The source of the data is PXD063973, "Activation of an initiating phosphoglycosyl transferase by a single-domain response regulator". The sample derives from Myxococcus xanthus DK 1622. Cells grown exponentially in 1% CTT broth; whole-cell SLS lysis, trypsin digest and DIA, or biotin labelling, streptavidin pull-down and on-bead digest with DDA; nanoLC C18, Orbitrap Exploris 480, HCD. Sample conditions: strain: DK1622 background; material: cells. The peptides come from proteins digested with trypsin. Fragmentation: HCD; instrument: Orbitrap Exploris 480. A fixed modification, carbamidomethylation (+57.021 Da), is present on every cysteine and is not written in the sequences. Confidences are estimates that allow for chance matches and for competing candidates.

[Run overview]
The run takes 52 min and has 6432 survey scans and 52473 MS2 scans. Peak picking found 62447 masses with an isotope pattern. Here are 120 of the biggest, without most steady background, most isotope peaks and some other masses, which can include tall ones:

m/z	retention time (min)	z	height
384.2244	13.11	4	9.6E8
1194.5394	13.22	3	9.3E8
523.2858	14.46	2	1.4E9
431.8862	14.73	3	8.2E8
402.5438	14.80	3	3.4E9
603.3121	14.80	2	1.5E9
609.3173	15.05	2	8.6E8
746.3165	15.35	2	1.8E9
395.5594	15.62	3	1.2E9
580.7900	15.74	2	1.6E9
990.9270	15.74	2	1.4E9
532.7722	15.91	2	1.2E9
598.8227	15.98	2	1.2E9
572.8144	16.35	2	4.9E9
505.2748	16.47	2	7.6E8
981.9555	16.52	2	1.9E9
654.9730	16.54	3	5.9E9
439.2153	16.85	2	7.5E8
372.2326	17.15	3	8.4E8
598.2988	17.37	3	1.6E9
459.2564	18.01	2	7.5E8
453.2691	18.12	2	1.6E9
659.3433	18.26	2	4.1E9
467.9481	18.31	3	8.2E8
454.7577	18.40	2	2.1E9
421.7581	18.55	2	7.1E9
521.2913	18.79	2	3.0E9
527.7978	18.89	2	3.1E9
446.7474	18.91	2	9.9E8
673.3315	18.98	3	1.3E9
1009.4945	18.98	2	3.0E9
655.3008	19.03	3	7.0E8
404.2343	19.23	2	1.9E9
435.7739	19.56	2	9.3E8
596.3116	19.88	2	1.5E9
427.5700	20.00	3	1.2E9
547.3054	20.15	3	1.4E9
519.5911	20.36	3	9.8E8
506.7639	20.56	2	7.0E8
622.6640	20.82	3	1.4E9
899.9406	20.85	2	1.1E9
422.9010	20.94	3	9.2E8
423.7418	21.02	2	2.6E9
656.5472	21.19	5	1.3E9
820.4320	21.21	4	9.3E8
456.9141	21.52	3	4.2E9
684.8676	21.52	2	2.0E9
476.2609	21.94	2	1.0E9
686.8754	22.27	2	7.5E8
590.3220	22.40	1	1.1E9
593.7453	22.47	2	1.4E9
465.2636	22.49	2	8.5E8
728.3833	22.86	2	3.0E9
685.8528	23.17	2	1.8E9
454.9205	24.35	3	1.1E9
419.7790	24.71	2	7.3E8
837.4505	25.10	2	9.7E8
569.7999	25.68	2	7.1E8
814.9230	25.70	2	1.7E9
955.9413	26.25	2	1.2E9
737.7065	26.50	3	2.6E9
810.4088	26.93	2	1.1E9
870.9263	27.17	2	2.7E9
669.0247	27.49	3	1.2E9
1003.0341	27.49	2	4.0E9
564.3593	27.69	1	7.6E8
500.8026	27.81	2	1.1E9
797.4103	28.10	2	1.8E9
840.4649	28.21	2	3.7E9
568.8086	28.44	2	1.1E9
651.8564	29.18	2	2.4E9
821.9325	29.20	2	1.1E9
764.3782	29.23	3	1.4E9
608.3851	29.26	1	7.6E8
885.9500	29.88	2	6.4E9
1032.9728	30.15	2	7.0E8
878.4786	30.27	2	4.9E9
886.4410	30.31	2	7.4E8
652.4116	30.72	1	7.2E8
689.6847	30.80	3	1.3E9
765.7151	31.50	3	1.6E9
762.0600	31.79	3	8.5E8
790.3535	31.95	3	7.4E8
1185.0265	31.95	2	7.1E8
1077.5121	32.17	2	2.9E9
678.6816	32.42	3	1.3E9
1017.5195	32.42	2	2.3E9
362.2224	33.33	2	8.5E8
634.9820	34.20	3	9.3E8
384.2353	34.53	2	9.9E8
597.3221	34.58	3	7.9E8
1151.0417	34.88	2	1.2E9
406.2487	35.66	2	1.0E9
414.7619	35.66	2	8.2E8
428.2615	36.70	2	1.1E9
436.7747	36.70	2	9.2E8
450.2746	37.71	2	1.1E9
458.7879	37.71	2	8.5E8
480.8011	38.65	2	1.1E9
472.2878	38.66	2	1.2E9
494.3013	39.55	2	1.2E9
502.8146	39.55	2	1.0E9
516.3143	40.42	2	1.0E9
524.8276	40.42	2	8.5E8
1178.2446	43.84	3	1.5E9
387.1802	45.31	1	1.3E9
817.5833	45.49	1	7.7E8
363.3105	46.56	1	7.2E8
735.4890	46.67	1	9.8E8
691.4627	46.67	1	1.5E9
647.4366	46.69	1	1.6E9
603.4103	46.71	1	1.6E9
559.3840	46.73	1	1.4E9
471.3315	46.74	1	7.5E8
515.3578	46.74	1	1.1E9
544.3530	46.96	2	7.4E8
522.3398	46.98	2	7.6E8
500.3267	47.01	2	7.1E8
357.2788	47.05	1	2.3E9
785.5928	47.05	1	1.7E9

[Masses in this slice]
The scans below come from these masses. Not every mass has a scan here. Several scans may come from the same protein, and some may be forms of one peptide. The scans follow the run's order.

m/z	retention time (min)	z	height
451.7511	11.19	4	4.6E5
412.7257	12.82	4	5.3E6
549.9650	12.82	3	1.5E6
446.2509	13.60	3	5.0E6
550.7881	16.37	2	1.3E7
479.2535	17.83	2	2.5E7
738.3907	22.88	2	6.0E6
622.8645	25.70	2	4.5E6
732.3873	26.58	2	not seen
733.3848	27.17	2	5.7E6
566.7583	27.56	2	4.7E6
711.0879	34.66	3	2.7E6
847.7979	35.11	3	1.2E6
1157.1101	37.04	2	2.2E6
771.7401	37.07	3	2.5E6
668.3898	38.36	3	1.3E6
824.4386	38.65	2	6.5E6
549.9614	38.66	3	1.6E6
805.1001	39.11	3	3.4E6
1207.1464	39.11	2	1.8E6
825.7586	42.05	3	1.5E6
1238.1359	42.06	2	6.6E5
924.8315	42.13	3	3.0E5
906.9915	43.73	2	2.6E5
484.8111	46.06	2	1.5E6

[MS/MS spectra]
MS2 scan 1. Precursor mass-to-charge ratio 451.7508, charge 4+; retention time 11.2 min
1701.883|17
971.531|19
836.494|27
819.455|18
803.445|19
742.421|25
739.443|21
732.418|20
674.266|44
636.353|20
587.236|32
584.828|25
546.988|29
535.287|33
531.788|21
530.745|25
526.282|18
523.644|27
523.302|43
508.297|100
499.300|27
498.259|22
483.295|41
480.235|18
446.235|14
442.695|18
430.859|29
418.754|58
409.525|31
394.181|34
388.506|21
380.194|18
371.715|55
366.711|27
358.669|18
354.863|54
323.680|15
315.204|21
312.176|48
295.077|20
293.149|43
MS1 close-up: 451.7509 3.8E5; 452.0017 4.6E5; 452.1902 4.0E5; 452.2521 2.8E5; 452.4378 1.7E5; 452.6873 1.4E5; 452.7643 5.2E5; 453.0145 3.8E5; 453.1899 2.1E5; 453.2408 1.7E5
Peaks accounted for:
* 508.297 = y4
* 636.353 = y5
* 531.788 = y9²⁺
* 354.863 = y9³⁺
* 499.300 = b5
* 742.421 = b7
* 371.715 = b7²⁺
* 535.287 = b10²⁺
* 584.828 = b11²⁺
* 819.455 = y7-NH3
* 526.282 = b10-H2O²⁺
Proposed peptide: RTLGAKDPETVQPHVR
Confidence in the match: probable
Alternatives: none in contention
Protein: UvrABC system protein A (snorO, Q1D8L1)

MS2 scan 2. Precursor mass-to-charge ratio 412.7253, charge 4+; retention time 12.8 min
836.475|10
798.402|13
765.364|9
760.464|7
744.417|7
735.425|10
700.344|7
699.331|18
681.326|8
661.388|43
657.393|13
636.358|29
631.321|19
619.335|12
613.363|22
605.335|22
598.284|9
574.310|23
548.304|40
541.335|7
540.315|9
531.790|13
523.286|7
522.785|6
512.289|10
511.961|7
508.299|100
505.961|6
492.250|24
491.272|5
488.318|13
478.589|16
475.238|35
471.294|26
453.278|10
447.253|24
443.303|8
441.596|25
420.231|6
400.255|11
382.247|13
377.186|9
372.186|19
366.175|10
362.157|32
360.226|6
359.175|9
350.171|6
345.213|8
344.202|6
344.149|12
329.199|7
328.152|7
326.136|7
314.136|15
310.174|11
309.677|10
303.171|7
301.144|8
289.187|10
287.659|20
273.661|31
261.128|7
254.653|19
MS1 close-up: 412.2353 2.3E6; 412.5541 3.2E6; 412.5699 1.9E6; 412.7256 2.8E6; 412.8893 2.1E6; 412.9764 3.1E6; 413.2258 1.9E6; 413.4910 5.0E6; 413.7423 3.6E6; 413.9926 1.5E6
Against scan 1, the neutral mass is about 156.10 Da lighter. Shared peaks include that scan's y4, y5 and y9²⁺.
Peaks accounted for:
* 508.299 = y4
* 254.653 = y4²⁺
* 636.358 = y5
* 735.425 = y6
* 836.475 = y7
* 531.790 = y9²⁺
* 478.589 = y13³⁺
* 471.294 = b5
* 491.272 = y4-NH3
* 522.785 = y9-H2O²⁺
* 453.278 = b5-H2O
* 328.152 = internal-PET
* 372.186 = internal-GAKD
* 523.286 = y9-H2O²⁺ M+1
Proposed peptide: TLGAKDPETVQPHVR
Confidence in the match: secure
Alternatives: none in contention
Protein: UvrABC system protein A (snorO, Q1D8L1)
Another precursor seems to contribute: HSHLVLTSAAAK/3 at m/z 412.23, with y3 289.187, y4 360.226, b3 362.157, b4 475.238, y6 548.304, b5 574.310, y7 661.388

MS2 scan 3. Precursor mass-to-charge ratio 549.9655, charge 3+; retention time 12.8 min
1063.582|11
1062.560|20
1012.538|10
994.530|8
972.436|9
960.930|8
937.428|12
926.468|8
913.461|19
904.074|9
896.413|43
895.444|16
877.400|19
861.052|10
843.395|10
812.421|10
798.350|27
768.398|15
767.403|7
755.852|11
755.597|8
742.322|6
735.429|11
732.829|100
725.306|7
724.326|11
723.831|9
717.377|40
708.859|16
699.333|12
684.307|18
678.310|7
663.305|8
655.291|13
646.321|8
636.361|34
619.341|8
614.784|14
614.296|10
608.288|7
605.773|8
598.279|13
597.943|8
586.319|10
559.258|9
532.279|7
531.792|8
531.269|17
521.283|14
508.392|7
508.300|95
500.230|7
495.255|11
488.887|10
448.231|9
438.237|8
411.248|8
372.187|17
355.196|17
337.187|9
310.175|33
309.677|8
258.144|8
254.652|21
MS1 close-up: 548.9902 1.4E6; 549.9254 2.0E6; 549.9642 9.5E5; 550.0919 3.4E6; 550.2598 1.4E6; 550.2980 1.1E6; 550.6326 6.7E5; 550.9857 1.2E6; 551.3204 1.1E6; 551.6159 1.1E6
Same neutral mass as scan 2, in a different charge state and at about the same time. Shared peaks include scan 2's y4, y4²⁺, y5, y6 and y9²⁺.
Peaks accounted for:
* 411.248 = y3
* 508.300 = y4
* 254.652 = y4²⁺
* 636.361 = y5
* 735.429 = y6
* 1062.560 = y9
* 531.792 = y9²⁺
* 717.377 = y13²⁺
* 586.319 = b6
* 812.421 = b8
* 913.461 = b9
* 1012.538 = b10
* 619.341 = y5-NH3
* 708.859 = y13-NH3²⁺
* 895.444 = b9-H2O
* 448.231 = b9-H2O²⁺
* 994.530 = b10-H2O
* 372.187 = internal-GAKD
Proposed peptide: TLGAKDPETVQPHVR
Confidence in the match: secure
Alternatives: none in contention
Protein: UvrABC system protein A (snorO, Q1D8L1)

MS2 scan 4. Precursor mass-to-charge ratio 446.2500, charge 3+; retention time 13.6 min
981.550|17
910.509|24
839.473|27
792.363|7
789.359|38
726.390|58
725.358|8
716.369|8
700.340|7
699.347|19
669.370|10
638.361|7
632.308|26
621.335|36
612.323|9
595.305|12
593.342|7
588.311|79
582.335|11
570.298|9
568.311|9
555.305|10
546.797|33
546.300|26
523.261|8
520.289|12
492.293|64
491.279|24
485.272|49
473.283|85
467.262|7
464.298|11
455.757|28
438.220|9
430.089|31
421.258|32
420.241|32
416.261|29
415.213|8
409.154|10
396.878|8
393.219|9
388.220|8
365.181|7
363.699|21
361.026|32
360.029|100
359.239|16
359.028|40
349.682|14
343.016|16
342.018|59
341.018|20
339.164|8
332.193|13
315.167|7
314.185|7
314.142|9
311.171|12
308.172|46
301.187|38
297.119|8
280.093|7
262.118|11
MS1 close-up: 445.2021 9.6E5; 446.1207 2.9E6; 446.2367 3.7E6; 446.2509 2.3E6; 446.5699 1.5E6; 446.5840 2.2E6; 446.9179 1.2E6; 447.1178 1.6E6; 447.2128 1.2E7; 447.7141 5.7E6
Peaks accounted for:
* 332.193 = y3
* 582.335 = y5
* 669.370 = y6
* 726.390 = y7
* 363.699 = y7²⁺
* 839.473 = y8
* 420.241 = y8²⁺
* 910.509 = y9
* 455.757 = y9²⁺
* 981.550 = y10
* 491.279 = y10²⁺
* 555.305 = y11²⁺
* 612.323 = y12²⁺
* 314.185 = y3-H2O
* 315.167 = y3-NH3
* 546.300 = y11-H2O²⁺
* 546.797 = y11-NH3²⁺
* 339.164 = b3-NH3
* 593.342 = b6-H2O
* 438.220 = b9-NH3²⁺
Proposed peptide: LNQAALGSHIQGK
Confidence in the match: secure
Alternatives: none in contention
Protein: UvrABC system protein A (snorO, Q1D8L1)
Another precursor seems to contribute: VHALAEQDGGLAR/3 at m/z 446.24, with b3 308.172, y3 359.239, y4 416.261, b4 421.258, y5 473.283, b5 492.293, y6 588.311, b6 621.335, y7 716.369

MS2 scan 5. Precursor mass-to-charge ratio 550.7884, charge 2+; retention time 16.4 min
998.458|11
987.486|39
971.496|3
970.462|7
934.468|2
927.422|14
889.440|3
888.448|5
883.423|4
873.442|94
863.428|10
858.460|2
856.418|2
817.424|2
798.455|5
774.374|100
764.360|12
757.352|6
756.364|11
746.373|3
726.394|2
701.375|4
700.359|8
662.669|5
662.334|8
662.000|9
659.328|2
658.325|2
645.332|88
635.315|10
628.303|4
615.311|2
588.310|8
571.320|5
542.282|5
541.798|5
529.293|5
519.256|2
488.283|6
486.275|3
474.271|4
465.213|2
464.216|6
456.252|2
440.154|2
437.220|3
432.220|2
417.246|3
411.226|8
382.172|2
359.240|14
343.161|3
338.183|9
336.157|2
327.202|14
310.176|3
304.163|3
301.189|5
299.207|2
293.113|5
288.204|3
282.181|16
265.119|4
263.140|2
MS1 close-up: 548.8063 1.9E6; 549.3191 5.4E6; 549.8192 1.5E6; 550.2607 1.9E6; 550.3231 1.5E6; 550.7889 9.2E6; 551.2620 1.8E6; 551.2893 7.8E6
Peaks accounted for:
* 288.204 = y2
* 359.240 = y3
* 474.271 = y4
* 588.310 = y5
* 645.332 = y6
* 774.374 = y7
* 873.442 = y8
* 437.220 = y8²⁺
* 987.486 = y9
* 327.202 = b3
* 628.303 = y6-NH3
* 756.364 = y7-H2O
* 757.352 = y7-NH3
* 856.418 = y8-NH3
* 970.462 = y9-NH3
* 310.176 = b3-NH3
* 299.207 = a3
* 343.161 = internal-NVE
Proposed peptide: INVEGNDALR
Confidence in the match: secure
Alternatives: none in contention
Protein: Arginine--tRNA ligase (argS, Q1D785)
Another precursor seems to contribute: TAYEM[Oxidation]ALER/2 at m/z 550.26, with y2 304.163, b3 336.157, y3 417.246, y4 488.283, y5 635.315, y6 764.360, y7 927.422, y8 998.458

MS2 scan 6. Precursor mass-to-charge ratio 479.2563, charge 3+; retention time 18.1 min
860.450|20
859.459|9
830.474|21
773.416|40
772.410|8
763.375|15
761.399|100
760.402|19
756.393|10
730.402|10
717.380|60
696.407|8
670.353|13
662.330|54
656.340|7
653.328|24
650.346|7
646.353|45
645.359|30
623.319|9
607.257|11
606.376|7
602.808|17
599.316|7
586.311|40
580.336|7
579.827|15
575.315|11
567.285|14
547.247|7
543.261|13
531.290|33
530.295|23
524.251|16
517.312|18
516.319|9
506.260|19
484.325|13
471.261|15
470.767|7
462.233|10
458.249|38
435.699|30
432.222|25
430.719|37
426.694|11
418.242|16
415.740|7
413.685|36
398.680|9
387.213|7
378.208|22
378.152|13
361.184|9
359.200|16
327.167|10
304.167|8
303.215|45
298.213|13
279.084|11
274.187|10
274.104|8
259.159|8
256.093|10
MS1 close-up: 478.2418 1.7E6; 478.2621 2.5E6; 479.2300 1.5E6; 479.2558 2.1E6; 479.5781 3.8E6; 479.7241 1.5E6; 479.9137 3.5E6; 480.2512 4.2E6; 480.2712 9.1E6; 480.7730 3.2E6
Peaks accounted for:
* 506.260 = y5
* 653.328 = y6
* 327.167 = y6²⁺
* 599.316 = b6
* 670.353 = b7
Proposed peptide: ANKVDAALFSANSK
Confidence in the match: uncertain
Alternatives: none in contention
Protein: UvrABC system protein A (snorO, Q1D8L1), if the peptide is right

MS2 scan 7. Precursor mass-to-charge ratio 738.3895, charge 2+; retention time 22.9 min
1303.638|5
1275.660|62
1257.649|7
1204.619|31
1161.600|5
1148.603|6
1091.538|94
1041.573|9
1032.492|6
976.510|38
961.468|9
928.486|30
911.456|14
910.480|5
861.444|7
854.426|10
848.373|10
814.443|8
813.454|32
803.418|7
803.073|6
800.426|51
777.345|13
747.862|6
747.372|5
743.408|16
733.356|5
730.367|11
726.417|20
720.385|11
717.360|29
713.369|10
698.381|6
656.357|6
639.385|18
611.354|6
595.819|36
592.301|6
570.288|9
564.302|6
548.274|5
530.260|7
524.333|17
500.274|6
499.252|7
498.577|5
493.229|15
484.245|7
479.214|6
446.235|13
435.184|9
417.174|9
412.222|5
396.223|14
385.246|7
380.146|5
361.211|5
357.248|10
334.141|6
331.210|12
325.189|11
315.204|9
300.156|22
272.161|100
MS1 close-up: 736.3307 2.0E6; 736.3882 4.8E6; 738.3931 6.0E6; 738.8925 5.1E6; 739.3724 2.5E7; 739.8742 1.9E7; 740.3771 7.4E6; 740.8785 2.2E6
Peaks accounted for:
* 315.204 = y3
* 639.385 = y6
* 726.417 = y7
* 813.454 = y8
* 976.510 = y9
* 1091.538 = y10
* 1204.619 = y11
* 1275.660 = y12
* 272.161 = b3
* 385.246 = b4
* 500.274 = b5
* 1161.600 = b11
* 1257.649 = y12-H2O
* 357.248 = a4
* 300.156 = internal-AID
* 325.189 = internal-PNI
* 396.223 = internal-PNIA
* 412.222 = internal-SPNI
* 479.214 = internal-IDYS
Proposed peptide: TVAIDYSSPNIAKP
Confidence in the match: secure
Alternatives: none in contention
Protein: Arginine--tRNA ligase (argS, Q1D785)

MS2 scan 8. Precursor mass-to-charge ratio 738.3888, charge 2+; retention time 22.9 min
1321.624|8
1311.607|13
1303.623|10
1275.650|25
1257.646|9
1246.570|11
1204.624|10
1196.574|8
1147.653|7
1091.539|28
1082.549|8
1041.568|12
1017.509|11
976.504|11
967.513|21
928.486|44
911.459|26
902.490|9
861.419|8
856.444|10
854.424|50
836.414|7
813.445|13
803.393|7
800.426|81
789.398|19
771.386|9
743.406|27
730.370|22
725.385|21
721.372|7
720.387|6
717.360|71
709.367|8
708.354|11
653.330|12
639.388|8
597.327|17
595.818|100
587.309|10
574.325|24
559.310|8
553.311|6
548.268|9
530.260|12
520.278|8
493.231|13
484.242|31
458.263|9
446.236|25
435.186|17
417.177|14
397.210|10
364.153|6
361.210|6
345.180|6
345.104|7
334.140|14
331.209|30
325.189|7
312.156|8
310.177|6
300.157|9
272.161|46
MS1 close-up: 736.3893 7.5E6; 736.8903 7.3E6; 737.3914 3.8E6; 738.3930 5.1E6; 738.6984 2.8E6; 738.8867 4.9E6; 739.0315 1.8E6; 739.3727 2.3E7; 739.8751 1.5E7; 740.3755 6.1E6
The same precursor as scan 7 and at about the same time. Recurring here: that scan's b3, y6, y8, y9, y10, y11 and y12.
Peaks accounted for:
* 639.388 = y6
* 813.445 = y8
* 976.504 = y9
* 1091.539 = y10
* 1204.624 = y11
* 1275.650 = y12
* 272.161 = b3
* 1257.646 = y12-H2O
Proposed peptide: TVAIDYSSPNIAKP
Confidence in the match: probable
Alternatives: none in contention
Protein: Arginine--tRNA ligase (argS, Q1D785)

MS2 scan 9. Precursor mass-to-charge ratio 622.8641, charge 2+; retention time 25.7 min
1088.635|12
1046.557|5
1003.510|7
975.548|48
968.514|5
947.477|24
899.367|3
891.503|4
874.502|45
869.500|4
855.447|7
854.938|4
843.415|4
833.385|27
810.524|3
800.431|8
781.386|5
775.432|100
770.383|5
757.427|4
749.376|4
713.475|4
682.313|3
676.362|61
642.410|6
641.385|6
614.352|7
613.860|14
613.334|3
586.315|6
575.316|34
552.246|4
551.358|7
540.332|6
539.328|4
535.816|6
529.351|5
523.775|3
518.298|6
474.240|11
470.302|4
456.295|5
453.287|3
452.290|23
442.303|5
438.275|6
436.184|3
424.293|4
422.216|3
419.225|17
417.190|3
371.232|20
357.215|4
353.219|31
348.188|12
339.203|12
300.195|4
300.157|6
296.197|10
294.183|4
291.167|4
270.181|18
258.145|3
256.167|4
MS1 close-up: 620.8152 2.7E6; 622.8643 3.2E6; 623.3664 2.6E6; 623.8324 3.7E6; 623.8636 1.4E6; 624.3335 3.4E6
Peaks accounted for:
* 291.167 = y3
* 348.188 = y4
* 419.225 = y5
* 518.298 = y6
* 575.316 = y7
* 676.362 = y8
* 775.432 = y9
* 874.502 = y10
* 975.548 = y11
* 1088.635 = y12
* 270.181 = b3
* 371.232 = b4
* 470.302 = b5
* 757.427 = y9-H2O
* 535.816 = y12-H2O²⁺
* 353.219 = b4-H2O
* 452.290 = b5-H2O
* 551.358 = b6-H2O
* 442.303 = a5
* 613.860 = precursor-H2O²⁺
* 614.352 = precursor-NH3²⁺
* 258.145 = internal-VTG
* 357.215 = internal-VVTG
Proposed peptide: GVLTVVTGVAGSGK
Confidence in the match: secure
Alternatives: none in contention
Protein: UvrABC system protein A (snorO, Q1D8L1)

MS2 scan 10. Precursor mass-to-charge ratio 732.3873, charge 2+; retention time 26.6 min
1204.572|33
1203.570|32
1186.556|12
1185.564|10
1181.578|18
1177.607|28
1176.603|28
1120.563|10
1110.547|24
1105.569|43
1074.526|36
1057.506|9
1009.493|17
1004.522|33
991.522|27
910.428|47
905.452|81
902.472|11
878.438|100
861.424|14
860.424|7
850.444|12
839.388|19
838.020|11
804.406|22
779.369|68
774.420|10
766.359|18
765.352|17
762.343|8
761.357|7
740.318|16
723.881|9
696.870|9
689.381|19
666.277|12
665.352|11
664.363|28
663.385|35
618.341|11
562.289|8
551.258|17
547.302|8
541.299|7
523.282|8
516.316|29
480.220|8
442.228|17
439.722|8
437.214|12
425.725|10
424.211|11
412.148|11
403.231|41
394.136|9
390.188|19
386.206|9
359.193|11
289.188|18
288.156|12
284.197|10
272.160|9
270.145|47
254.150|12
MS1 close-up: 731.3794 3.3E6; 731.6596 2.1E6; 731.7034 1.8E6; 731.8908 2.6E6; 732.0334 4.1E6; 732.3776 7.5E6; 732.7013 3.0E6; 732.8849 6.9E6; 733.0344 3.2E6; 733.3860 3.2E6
Peaks accounted for:
* 547.302 = y4
* 618.341 = y5
* 689.381 = y6
* 804.406 = y7
* 905.452 = y8
* 1004.522 = y9
* 1105.569 = y10
* 1176.603 = y11
* 288.156 = b3
* 359.193 = b4
* 270.145 = b3-H2O
* 442.228 = b5-H2O
* 541.299 = b6-H2O
* 254.150 = internal-TVA-H2O
* 272.160 = internal-TVA
* 1177.607 = y11 M+1
Proposed peptide: STVATVTDAAQMLR
Confidence in the match: probable
Alternatives: none in contention
Protein: UvrABC system protein A (snorO, Q1D8L1)

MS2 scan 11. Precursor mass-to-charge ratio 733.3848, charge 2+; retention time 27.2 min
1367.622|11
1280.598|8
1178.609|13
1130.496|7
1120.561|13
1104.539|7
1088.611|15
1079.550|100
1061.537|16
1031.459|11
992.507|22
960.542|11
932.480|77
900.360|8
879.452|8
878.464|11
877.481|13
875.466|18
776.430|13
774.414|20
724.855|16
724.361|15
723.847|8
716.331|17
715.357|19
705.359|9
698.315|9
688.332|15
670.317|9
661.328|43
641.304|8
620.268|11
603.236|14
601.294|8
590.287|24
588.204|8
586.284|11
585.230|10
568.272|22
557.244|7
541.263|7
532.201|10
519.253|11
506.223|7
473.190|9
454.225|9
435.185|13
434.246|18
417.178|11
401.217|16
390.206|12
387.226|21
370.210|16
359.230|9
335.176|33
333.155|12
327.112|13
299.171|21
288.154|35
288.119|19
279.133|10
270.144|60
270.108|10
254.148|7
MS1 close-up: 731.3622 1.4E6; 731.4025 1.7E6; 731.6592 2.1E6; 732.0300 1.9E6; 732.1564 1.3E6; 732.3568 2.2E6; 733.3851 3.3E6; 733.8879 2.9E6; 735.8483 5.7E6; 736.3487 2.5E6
Peaks accounted for:
* 390.206 = y3
* 519.253 = y4
* 590.287 = y5
* 661.328 = y6
* 774.414 = y7
* 875.466 = y8
* 932.480 = y9
* 1079.550 = y10
* 1178.609 = y11
* 288.154 = b3
* 387.226 = b4
* 1061.537 = y10-H2O
* 270.144 = b3-H2O
* 359.230 = a4
* 270.108 = internal-AES-H2O
* 288.119 = internal-AES
Proposed peptide: SSLVFGTIAAESQR
Confidence in the match: secure
Alternatives: none in contention
Protein: UvrABC system protein A (snorO, Q1D8L1)

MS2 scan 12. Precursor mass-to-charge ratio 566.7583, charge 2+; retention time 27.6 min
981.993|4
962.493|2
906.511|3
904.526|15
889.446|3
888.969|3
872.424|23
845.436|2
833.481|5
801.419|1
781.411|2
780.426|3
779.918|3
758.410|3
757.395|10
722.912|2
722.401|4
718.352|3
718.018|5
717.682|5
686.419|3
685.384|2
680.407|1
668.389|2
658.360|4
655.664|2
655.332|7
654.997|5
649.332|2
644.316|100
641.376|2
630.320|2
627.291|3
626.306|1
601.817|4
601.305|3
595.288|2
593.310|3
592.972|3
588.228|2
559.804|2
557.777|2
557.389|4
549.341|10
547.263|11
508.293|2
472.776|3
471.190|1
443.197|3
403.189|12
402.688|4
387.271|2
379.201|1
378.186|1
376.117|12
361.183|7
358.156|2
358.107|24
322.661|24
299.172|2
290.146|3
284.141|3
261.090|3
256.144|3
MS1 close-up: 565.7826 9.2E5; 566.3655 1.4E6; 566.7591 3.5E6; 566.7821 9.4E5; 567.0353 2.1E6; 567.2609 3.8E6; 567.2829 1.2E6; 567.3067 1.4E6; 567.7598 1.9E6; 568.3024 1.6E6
Peaks accounted for:
* 290.146 = y2
* 361.183 = y3
* 547.263 = y4
* 644.316 = y5
* 322.661 = y5²⁺
* 757.395 = y6
* 379.201 = y6²⁺
* 872.424 = y7
* 261.090 = b2
* 376.117 = b3
* 626.306 = y5-H2O
* 627.291 = y5-NH3
* 358.107 = b3-H2O
* 471.190 = b4-H2O
* 256.144 = internal-PW-CO
* 284.141 = internal-PW
Proposed peptide: EMDLPWADR
Confidence in the match: secure
Alternatives: none in contention
Protein: Arginine--tRNA ligase (argS, Q1D785)
Another precursor seems to contribute: VQAFEGIVIR/2 at m/z 566.33, with b3 299.172, y3 387.271, y6 686.419, y8 904.526

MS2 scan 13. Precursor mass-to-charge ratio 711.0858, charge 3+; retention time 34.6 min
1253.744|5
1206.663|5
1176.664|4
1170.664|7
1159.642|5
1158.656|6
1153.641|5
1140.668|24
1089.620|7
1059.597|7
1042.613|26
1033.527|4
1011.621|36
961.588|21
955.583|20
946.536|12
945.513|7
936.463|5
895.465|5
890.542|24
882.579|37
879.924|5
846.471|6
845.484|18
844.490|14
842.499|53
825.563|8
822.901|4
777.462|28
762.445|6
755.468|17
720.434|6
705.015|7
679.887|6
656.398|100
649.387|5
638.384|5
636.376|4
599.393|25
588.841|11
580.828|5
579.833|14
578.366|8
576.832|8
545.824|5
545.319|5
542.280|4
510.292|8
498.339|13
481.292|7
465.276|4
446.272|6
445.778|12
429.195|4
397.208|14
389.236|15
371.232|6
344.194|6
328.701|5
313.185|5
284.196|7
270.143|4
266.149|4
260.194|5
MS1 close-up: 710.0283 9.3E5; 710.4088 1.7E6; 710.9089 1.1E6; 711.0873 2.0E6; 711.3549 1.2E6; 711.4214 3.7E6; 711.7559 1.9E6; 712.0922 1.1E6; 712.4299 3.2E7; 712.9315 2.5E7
Peaks accounted for:
* 260.194 = y2
* 389.236 = y3
* 656.398 = y6
* 328.701 = y6²⁺
* 755.468 = y7
* 842.499 = y8
* 955.583 = y9
* 1042.613 = y10
* 1170.664 = y11
* 465.276 = b5
* 578.366 = b6
* 720.434 = b8
* 777.462 = b9
* 890.542 = b10
* 445.778 = b10²⁺
* 961.588 = b11
* 481.292 = b11²⁺
* 1089.620 = b12
* 545.319 = b12²⁺
* 1176.664 = b13
* 588.841 = b13²⁺
* 371.232 = y3-H2O
* 638.384 = y6-H2O
* 1153.641 = y11-NH3
* 576.832 = y11-H2O²⁺
* 1158.656 = b13-H2O
* 1159.642 = b13-NH3
* 579.833 = b13-H2O²⁺
* 636.376 = b14-H2O²⁺
* 679.887 = b15-H2O²⁺
* 266.149 = internal-APP
* 313.185 = internal-LAQ
* 397.208 = internal-PGLE
* 510.292 = internal-PGLEI
* 545.824 = b12²⁺ M+1
Proposed peptide: KAPPAIAAGLAQSLSVPGLEIK
Confidence in the match: secure
Alternatives: none in contention
Protein: Arginine--tRNA ligase (argS, Q1D785)

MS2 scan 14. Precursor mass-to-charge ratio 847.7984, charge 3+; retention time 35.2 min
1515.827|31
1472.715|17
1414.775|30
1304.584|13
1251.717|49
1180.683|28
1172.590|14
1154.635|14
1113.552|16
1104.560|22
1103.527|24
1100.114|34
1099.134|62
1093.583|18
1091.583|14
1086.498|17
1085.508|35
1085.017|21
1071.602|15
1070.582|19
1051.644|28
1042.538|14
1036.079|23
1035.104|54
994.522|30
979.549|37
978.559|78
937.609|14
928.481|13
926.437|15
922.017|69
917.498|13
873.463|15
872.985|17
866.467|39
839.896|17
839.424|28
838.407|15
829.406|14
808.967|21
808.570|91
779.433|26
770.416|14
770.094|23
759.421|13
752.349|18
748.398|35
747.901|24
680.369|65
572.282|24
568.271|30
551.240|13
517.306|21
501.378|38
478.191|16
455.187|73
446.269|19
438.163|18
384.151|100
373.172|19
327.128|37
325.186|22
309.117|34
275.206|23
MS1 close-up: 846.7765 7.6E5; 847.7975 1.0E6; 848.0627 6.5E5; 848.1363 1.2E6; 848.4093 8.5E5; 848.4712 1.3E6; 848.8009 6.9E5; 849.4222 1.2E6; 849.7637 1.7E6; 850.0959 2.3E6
Peaks accounted for:
* 275.206 = y2
* 501.378 = y4
* 808.570 = y7
* 937.609 = y8
* 1051.644 = y9
* 1180.683 = y10
* 1251.717 = y11
* 1414.775 = y12
* 1515.827 = y13
* 922.017 = y16²⁺
* 978.559 = y17²⁺
* 1035.104 = y18²⁺
* 1099.134 = y20²⁺
* 1154.635 = y21-NH3²⁺
* 327.128 = b3-H2O
* 384.151 = b4-H2O
* 455.187 = b5-H2O
* 568.271 = b6-H2O
* 1472.715 = b14-H2O
* 478.191 = internal-YAEN
Proposed peptide: ESQGALIVDLTYAENEPPILLKK
Confidence in the match: secure
Alternatives: none in contention
Protein: Arginine--tRNA ligase (argS, Q1D785)

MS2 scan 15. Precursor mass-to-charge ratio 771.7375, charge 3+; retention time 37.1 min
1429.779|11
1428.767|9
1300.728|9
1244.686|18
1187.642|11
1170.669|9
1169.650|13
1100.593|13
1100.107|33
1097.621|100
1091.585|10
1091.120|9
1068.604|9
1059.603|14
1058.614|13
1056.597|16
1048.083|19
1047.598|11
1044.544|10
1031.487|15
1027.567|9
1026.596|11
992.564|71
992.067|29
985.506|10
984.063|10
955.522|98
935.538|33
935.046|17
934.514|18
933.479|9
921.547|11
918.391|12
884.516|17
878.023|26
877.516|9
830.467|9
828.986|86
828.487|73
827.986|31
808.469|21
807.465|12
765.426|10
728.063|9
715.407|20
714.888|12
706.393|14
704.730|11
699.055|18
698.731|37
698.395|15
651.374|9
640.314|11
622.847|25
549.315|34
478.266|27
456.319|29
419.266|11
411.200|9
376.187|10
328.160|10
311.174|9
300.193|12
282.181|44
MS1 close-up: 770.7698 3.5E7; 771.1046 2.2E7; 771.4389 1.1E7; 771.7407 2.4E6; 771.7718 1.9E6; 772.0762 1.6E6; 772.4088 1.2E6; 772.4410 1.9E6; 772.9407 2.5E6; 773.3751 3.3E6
Peaks accounted for:
* 955.522 = y8
* 478.266 = y8²⁺
* 1068.604 = y9
* 1169.650 = y10
* 1100.107 = y21²⁺
* 411.200 = b6
* 918.391 = b11
* 1031.487 = b12
* 1091.585 = y21-NH3²⁺
Proposed peptide: GGGAPASYDAALLTLPEEQALLR
Confidence in the match: probable
Alternatives: none in contention
Protein: Arginine--tRNA ligase (argS, Q1D785)

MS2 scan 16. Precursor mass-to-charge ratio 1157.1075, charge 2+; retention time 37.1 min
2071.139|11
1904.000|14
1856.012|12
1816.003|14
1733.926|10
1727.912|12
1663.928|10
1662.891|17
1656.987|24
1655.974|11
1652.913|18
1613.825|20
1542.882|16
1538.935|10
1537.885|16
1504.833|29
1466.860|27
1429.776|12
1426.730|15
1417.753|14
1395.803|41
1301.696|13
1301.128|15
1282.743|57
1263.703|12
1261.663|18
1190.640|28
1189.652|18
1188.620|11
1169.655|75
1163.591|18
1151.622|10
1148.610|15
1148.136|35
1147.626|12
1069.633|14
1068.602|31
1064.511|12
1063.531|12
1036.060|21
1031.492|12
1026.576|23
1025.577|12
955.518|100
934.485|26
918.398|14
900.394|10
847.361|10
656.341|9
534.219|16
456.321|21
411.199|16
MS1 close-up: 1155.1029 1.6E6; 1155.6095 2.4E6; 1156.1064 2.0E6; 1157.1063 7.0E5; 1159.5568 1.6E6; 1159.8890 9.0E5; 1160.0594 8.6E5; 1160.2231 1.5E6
Same neutral mass as scan 15, in a different charge state and at about the same time. Recurring here: that scan's b6, b11, b12, y8, y9 and y10.
Peaks accounted for:
* 955.518 = y8
* 1068.602 = y9
* 1169.655 = y10
* 1282.743 = y11
* 1395.803 = y12
* 1466.860 = y13
* 1537.885 = y14
* 1652.913 = y15
* 1816.003 = y16
* 2071.139 = y19
* 1036.060 = y19²⁺
* 411.199 = b6
* 847.361 = b10
* 918.398 = b11
* 1031.492 = b12
* 1151.622 = y10-H2O
* 900.394 = b11-H2O
* 1148.610 = precursor-NH3²⁺
* 534.219 = internal-PASYD
Proposed peptide: GGGAPASYDAALLTLPEEQALLR
Confidence in the match: secure
Alternatives: none in contention
Protein: Arginine--tRNA ligase (argS, Q1D785)

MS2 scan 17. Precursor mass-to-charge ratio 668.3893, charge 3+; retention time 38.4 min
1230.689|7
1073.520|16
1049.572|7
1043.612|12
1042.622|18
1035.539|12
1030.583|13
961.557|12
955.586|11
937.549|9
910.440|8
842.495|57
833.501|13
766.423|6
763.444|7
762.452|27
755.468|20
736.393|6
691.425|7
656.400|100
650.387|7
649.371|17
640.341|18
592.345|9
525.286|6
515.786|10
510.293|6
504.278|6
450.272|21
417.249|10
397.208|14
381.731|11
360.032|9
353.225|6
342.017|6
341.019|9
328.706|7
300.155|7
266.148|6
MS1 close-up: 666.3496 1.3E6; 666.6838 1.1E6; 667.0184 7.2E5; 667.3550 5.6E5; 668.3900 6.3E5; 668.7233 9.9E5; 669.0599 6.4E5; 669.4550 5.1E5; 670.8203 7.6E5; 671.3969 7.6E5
Compared with scan 13, the neutral mass is about 128.09 Da lighter. The peaks in common include scan 13's y6, y6²⁺, y7, y8, y9 and y10. Shifted by that mass: scan 13's b6 to 450.272 (b5 here), b8 to 592.345 (b7 here), b9 to 649.371 (b8 here), b10 to 762.452 (b9 here), b11 to 833.501 (b10 here).
Peaks accounted for:
* 656.400 = y6
* 328.706 = y6²⁺
* 755.468 = y7
* 842.495 = y8
* 955.586 = y9
* 1042.622 = y10
* 266.148 = b3
* 450.272 = b5
* 592.345 = b7
* 649.371 = b8
* 762.452 = b9
* 833.501 = b10
* 961.557 = b11
* 1030.583 = b12-H2O
* 1230.689 = b14-H2O
* 300.155 = internal-GLE
* 397.208 = internal-PGLE
* 510.293 = internal-PGLEI
Proposed peptide: APPAIAAGLAQSLSVPGLEIK
Confidence in the match: secure
Alternatives: none in contention
Protein: Arginine--tRNA ligase (argS, Q1D785)

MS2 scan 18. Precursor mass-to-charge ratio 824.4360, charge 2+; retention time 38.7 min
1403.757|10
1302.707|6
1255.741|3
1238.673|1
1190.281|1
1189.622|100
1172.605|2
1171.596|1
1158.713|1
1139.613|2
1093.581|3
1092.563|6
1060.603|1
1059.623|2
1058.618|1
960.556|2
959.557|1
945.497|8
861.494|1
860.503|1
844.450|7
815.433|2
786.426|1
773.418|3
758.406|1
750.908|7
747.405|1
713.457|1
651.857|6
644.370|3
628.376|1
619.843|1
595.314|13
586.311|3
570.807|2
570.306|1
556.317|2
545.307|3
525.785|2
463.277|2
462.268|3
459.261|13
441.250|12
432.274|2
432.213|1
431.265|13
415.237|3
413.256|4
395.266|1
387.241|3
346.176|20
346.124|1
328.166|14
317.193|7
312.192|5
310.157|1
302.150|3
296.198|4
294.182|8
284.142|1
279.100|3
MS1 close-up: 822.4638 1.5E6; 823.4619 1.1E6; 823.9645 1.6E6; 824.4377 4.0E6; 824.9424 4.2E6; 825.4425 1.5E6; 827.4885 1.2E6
Peaks accounted for:
* 317.193 = y3
* 432.213 = y4
* 545.307 = y5
* 644.370 = y6
* 773.418 = y7
* 844.450 = y8
* 945.497 = y9
* 1092.563 = y10
* 1189.622 = y11
* 595.314 = y11²⁺
* 1302.707 = y12
* 651.857 = y12²⁺
* 1403.757 = y13
* 750.908 = y14²⁺
* 346.176 = b3
* 459.261 = b4
* 556.317 = b5
* 1171.596 = y11-H2O
* 1172.605 = y11-NH3
* 586.311 = y11-H2O²⁺
* 328.166 = b3-H2O
* 441.250 = b4-H2O
* 786.426 = b7-H2O
* 431.265 = a4
* 815.433 = precursor-H2O²⁺
* 294.182 = internal-PTL-H2O
* 312.192 = internal-PTL
Proposed peptide: FPTLPFTAEVIDAAR
Confidence in the match: probable
Alternatives: none in contention
Protein: Arginine--tRNA ligase (argS, Q1D785)

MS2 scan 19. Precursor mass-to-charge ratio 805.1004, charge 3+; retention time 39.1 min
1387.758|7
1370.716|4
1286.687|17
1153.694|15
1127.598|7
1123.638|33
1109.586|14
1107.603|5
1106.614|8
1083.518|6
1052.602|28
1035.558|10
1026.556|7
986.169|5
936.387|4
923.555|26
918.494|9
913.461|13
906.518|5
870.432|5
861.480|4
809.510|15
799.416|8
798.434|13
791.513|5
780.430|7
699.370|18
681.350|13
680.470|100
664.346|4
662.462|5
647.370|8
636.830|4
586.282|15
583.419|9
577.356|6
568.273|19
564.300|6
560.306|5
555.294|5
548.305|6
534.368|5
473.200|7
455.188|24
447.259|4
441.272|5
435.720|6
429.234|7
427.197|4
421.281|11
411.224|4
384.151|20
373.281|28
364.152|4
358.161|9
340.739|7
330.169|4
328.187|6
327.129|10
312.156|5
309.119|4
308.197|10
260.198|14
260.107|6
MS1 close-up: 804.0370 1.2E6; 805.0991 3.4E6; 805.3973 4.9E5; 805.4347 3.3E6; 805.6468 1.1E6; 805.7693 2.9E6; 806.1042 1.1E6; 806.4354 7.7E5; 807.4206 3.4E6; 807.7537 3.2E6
Relative to scan 14, the neutral mass is about 128.09 Da lighter. Shifted by that mass: scan 14's y4 to 373.281 (y3 here), y7 to 680.470 (y6 here), y8 to 809.510 (y7 here), y9 to 923.555 (y8 here), y10 to 1052.602 (y9 here).
Peaks accounted for:
* 260.198 = y2
* 373.281 = y3
* 583.419 = y5
* 680.470 = y6
* 340.739 = y6²⁺
* 809.510 = y7
* 923.555 = y8
* 1052.602 = y9
* 1123.638 = y10
* 1286.687 = y11
* 1387.758 = y12
* 473.200 = b5
* 586.282 = b6
* 699.370 = b7
* 798.434 = b8
* 913.461 = b9
* 1026.556 = b10
* 1127.598 = b11
* 791.513 = y7-H2O
* 906.518 = y8-NH3
* 1035.558 = y9-NH3
* 1106.614 = y10-NH3
* 1370.716 = y12-NH3
* 327.129 = b3-H2O
* 384.151 = b4-H2O
* 455.188 = b5-H2O
* 568.273 = b6-H2O
* 681.350 = b7-H2O
* 780.430 = b8-H2O
* 1109.586 = b11-H2O
* 799.416 = precursor-NH3³⁺
* 308.197 = internal-PPI
* 312.156 = internal-DLT-H2O
* 328.187 = internal-IVD
* 330.169 = internal-DLT
* 364.152 = internal-YAE
* 421.281 = internal-PPIL
* 429.234 = internal-VDLT
* 441.272 = internal-LIVD
* 534.368 = internal-PPILL
Proposed peptide: ESQGALIVDLTYAENEPPILLK
Confidence in the match: secure
Alternatives: none in contention
Protein: Arginine--tRNA ligase (argS, Q1D785)
Another precursor seems to contribute: QATDQAALALATEMAAKDAENWGDVVTATQK/4 at m/z 805.40, with y4 447.259, y5 548.305, y6 647.370, b9 870.432, y9 918.494

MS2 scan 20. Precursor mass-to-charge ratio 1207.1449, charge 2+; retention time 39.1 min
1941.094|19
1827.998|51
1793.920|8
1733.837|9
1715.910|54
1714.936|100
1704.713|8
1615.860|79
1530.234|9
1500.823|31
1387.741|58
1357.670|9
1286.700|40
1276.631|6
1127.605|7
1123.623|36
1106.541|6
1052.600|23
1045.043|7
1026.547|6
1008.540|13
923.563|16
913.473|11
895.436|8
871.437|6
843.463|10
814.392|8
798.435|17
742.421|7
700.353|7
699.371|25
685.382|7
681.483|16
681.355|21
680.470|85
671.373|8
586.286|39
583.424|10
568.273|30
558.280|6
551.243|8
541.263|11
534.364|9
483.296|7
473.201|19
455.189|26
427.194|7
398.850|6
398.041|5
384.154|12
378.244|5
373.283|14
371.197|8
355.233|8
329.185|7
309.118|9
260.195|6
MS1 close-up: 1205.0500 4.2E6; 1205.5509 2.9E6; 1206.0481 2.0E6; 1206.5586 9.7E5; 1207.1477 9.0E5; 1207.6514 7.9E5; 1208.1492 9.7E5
The same neutral mass as scan 19, in a different charge state and at about the same time. Shared peaks include scan 19's y3, y5, y6, y8, y9, y10, y11 and y12.
Peaks accounted for:
* 260.195 = y2
* 373.283 = y3
* 583.424 = y5
* 680.470 = y6
* 923.563 = y8
* 1052.600 = y9
* 1123.623 = y10
* 1286.700 = y11
* 1387.741 = y12
* 1500.823 = y13
* 1615.860 = y14
* 1714.936 = y15
* 1827.998 = y16
* 1941.094 = y17
* 473.201 = b5
* 586.286 = b6
* 699.371 = b7
* 798.435 = b8
* 913.473 = b9
* 1026.547 = b10
* 1127.605 = b11
* 1733.837 = b16
* 685.382 = y12-H2O²⁺
* 384.154 = b4-H2O
* 455.189 = b5-H2O
* 568.273 = b6-H2O
* 681.355 = b7-H2O
* 895.436 = b9-H2O
* 1008.540 = b10-H2O
* 671.373 = a7
* 355.233 = internal-GALI
* 534.364 = internal-PPILL
Proposed peptide: ESQGALIVDLTYAENEPPILLK
Confidence in the match: secure
Alternatives: none in contention
Protein: Arginine--tRNA ligase (argS, Q1D785)

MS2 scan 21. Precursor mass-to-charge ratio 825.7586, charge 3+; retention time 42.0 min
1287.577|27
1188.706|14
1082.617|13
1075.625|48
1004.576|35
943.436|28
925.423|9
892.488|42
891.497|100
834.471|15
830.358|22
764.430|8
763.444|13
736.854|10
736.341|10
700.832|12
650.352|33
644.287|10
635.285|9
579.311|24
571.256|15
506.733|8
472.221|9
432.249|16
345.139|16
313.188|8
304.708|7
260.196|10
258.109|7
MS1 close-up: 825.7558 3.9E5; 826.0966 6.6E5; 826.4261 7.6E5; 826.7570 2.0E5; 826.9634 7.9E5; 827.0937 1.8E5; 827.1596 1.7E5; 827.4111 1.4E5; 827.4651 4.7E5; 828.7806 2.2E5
Peaks accounted for:
* 260.196 = y2
* 432.249 = y4
* 579.311 = y5
* 650.352 = y6
* 763.444 = y7
* 834.471 = y8
* 891.497 = y9
* 1004.576 = y10
* 1075.625 = y11
* 1188.706 = y12
* 644.287 = b6
* 830.358 = b8
* 943.436 = b9
* 1287.577 = b12
* 925.423 = b9-H2O
* 258.109 = internal-EQ
* 313.188 = internal-QIA
* 345.139 = internal-QTD
Proposed peptide: IQTDDADALSEQIALGAIAFGDLK
Confidence in the match: secure
Alternatives: none in contention
Protein: Arginine--tRNA ligase (argS, Q1D785)

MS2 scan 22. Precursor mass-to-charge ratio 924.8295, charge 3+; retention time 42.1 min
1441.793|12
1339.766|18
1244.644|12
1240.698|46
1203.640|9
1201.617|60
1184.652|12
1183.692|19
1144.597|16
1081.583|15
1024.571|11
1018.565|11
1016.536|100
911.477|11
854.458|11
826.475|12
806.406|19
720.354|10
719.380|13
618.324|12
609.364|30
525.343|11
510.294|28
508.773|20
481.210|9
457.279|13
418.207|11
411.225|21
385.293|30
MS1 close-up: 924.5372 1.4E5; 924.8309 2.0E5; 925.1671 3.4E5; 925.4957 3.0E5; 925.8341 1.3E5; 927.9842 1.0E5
Peaks accounted for:
* 418.207 = y4
* 618.324 = y6
* 719.380 = y7
* 806.406 = y8
* 1016.536 = y10
* 508.773 = y10²⁺
* 1144.597 = y11
* 1201.617 = y12
* 525.343 = b5
* 854.458 = b8
* 911.477 = b9
* 1024.571 = b10
* 1081.583 = b11
* 1244.644 = b12
Proposed peptide: ILQGLDDVGLGYLTLGQPLSTLSGGER
Confidence in the match: secure
Alternatives: none in contention
Protein: UvrABC system protein A (snorO, Q1D8L1)

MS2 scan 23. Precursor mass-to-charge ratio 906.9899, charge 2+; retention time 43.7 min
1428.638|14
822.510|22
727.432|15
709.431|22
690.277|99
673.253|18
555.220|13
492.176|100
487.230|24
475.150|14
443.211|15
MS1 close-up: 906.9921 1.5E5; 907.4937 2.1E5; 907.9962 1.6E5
Peaks accounted for:
* 492.176 = y4
* 690.277 = y6
* 727.432 = b8
* 475.150 = y4-NH3
* 673.253 = y6-NH3
* 709.431 = b8-H2O
* 822.510 = b9-H2O
Proposed peptide: VTLAAGLTLLGIPTPDNM[Oxidation]
Confidence in the match: uncertain
Alternatives: none in contention
Protein: Arginine--tRNA ligase (argS, Q1D785), if the peptide is right

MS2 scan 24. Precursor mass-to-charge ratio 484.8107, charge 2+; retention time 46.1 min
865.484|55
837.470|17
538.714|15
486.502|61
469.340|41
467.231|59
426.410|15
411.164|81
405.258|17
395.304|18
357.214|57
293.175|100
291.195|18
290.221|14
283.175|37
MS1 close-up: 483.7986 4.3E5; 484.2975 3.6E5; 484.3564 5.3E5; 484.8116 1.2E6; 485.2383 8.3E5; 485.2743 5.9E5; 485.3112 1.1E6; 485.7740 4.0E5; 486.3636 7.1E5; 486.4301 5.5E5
Peaks accounted for: no assignments
Proposed peptide: none found

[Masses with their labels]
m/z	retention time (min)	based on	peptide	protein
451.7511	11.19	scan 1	RTLGAKDPETVQPHVR	snorO
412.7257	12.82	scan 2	TLGAKDPETVQPHVR	snorO
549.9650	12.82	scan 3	TLGAKDPETVQPHVR	snorO
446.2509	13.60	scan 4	LNQAALGSHIQGK	snorO
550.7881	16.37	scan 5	INVEGNDALR	argS
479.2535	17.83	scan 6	ANKVDAALFSANSK (uncertain)	snorO, if the peptide is right
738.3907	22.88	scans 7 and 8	TVAIDYSSPNIAKP	argS
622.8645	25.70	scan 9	GVLTVVTGVAGSGK	snorO
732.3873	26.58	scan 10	STVATVTDAAQMLR	snorO
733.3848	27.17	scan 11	SSLVFGTIAAESQR	snorO
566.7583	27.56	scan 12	EMDLPWADR	argS
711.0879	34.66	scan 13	KAPPAIAAGLAQSLSVPGLEIK	argS
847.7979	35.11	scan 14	ESQGALIVDLTYAENEPPILLKK	argS
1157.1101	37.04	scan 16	GGGAPASYDAALLTLPEEQALLR	argS
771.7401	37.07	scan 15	GGGAPASYDAALLTLPEEQALLR	argS
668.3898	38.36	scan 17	APPAIAAGLAQSLSVPGLEIK	argS
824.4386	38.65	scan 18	FPTLPFTAEVIDAAR	argS
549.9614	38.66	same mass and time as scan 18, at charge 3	FPTLPFTAEVIDAAR	argS
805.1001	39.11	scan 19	ESQGALIVDLTYAENEPPILLK	argS
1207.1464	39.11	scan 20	ESQGALIVDLTYAENEPPILLK	argS
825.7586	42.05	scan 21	IQTDDADALSEQIALGAIAFGDLK	argS
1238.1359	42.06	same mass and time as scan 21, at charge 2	IQTDDADALSEQIALGAIAFGDLK	argS
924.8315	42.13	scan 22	ILQGLDDVGLGYLTLGQPLSTLSGGER	snorO
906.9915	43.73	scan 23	VTLAAGLTLLGIPTPDNM[Oxidation] (uncertain)	argS, if the peptide is right
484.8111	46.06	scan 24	unassigned	-

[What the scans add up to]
- Scans 1, 2, 3, 4, 9, 10, 11 and 22: 7 peptides of UvrABC system protein A (snorO, Q1D8L1). These scans cover residues 39-52, 97-110, 230-245, 265-277, 474-487 and 619-645 of its 749 residues. Scan 6 may belong here too.
- Scans 5, 7, 8, 12, 13, 14, 15, 16, 17, 18, 19, 20 and 21: 10 peptides of Arginine--tRNA ligase (argS, Q1D785). These scans cover residues 55-76, 86-100, 117-130, 280-302, 350-358, 404-427, 466-488 and 535-544 of its 573 residues. Scan 23 may belong here too.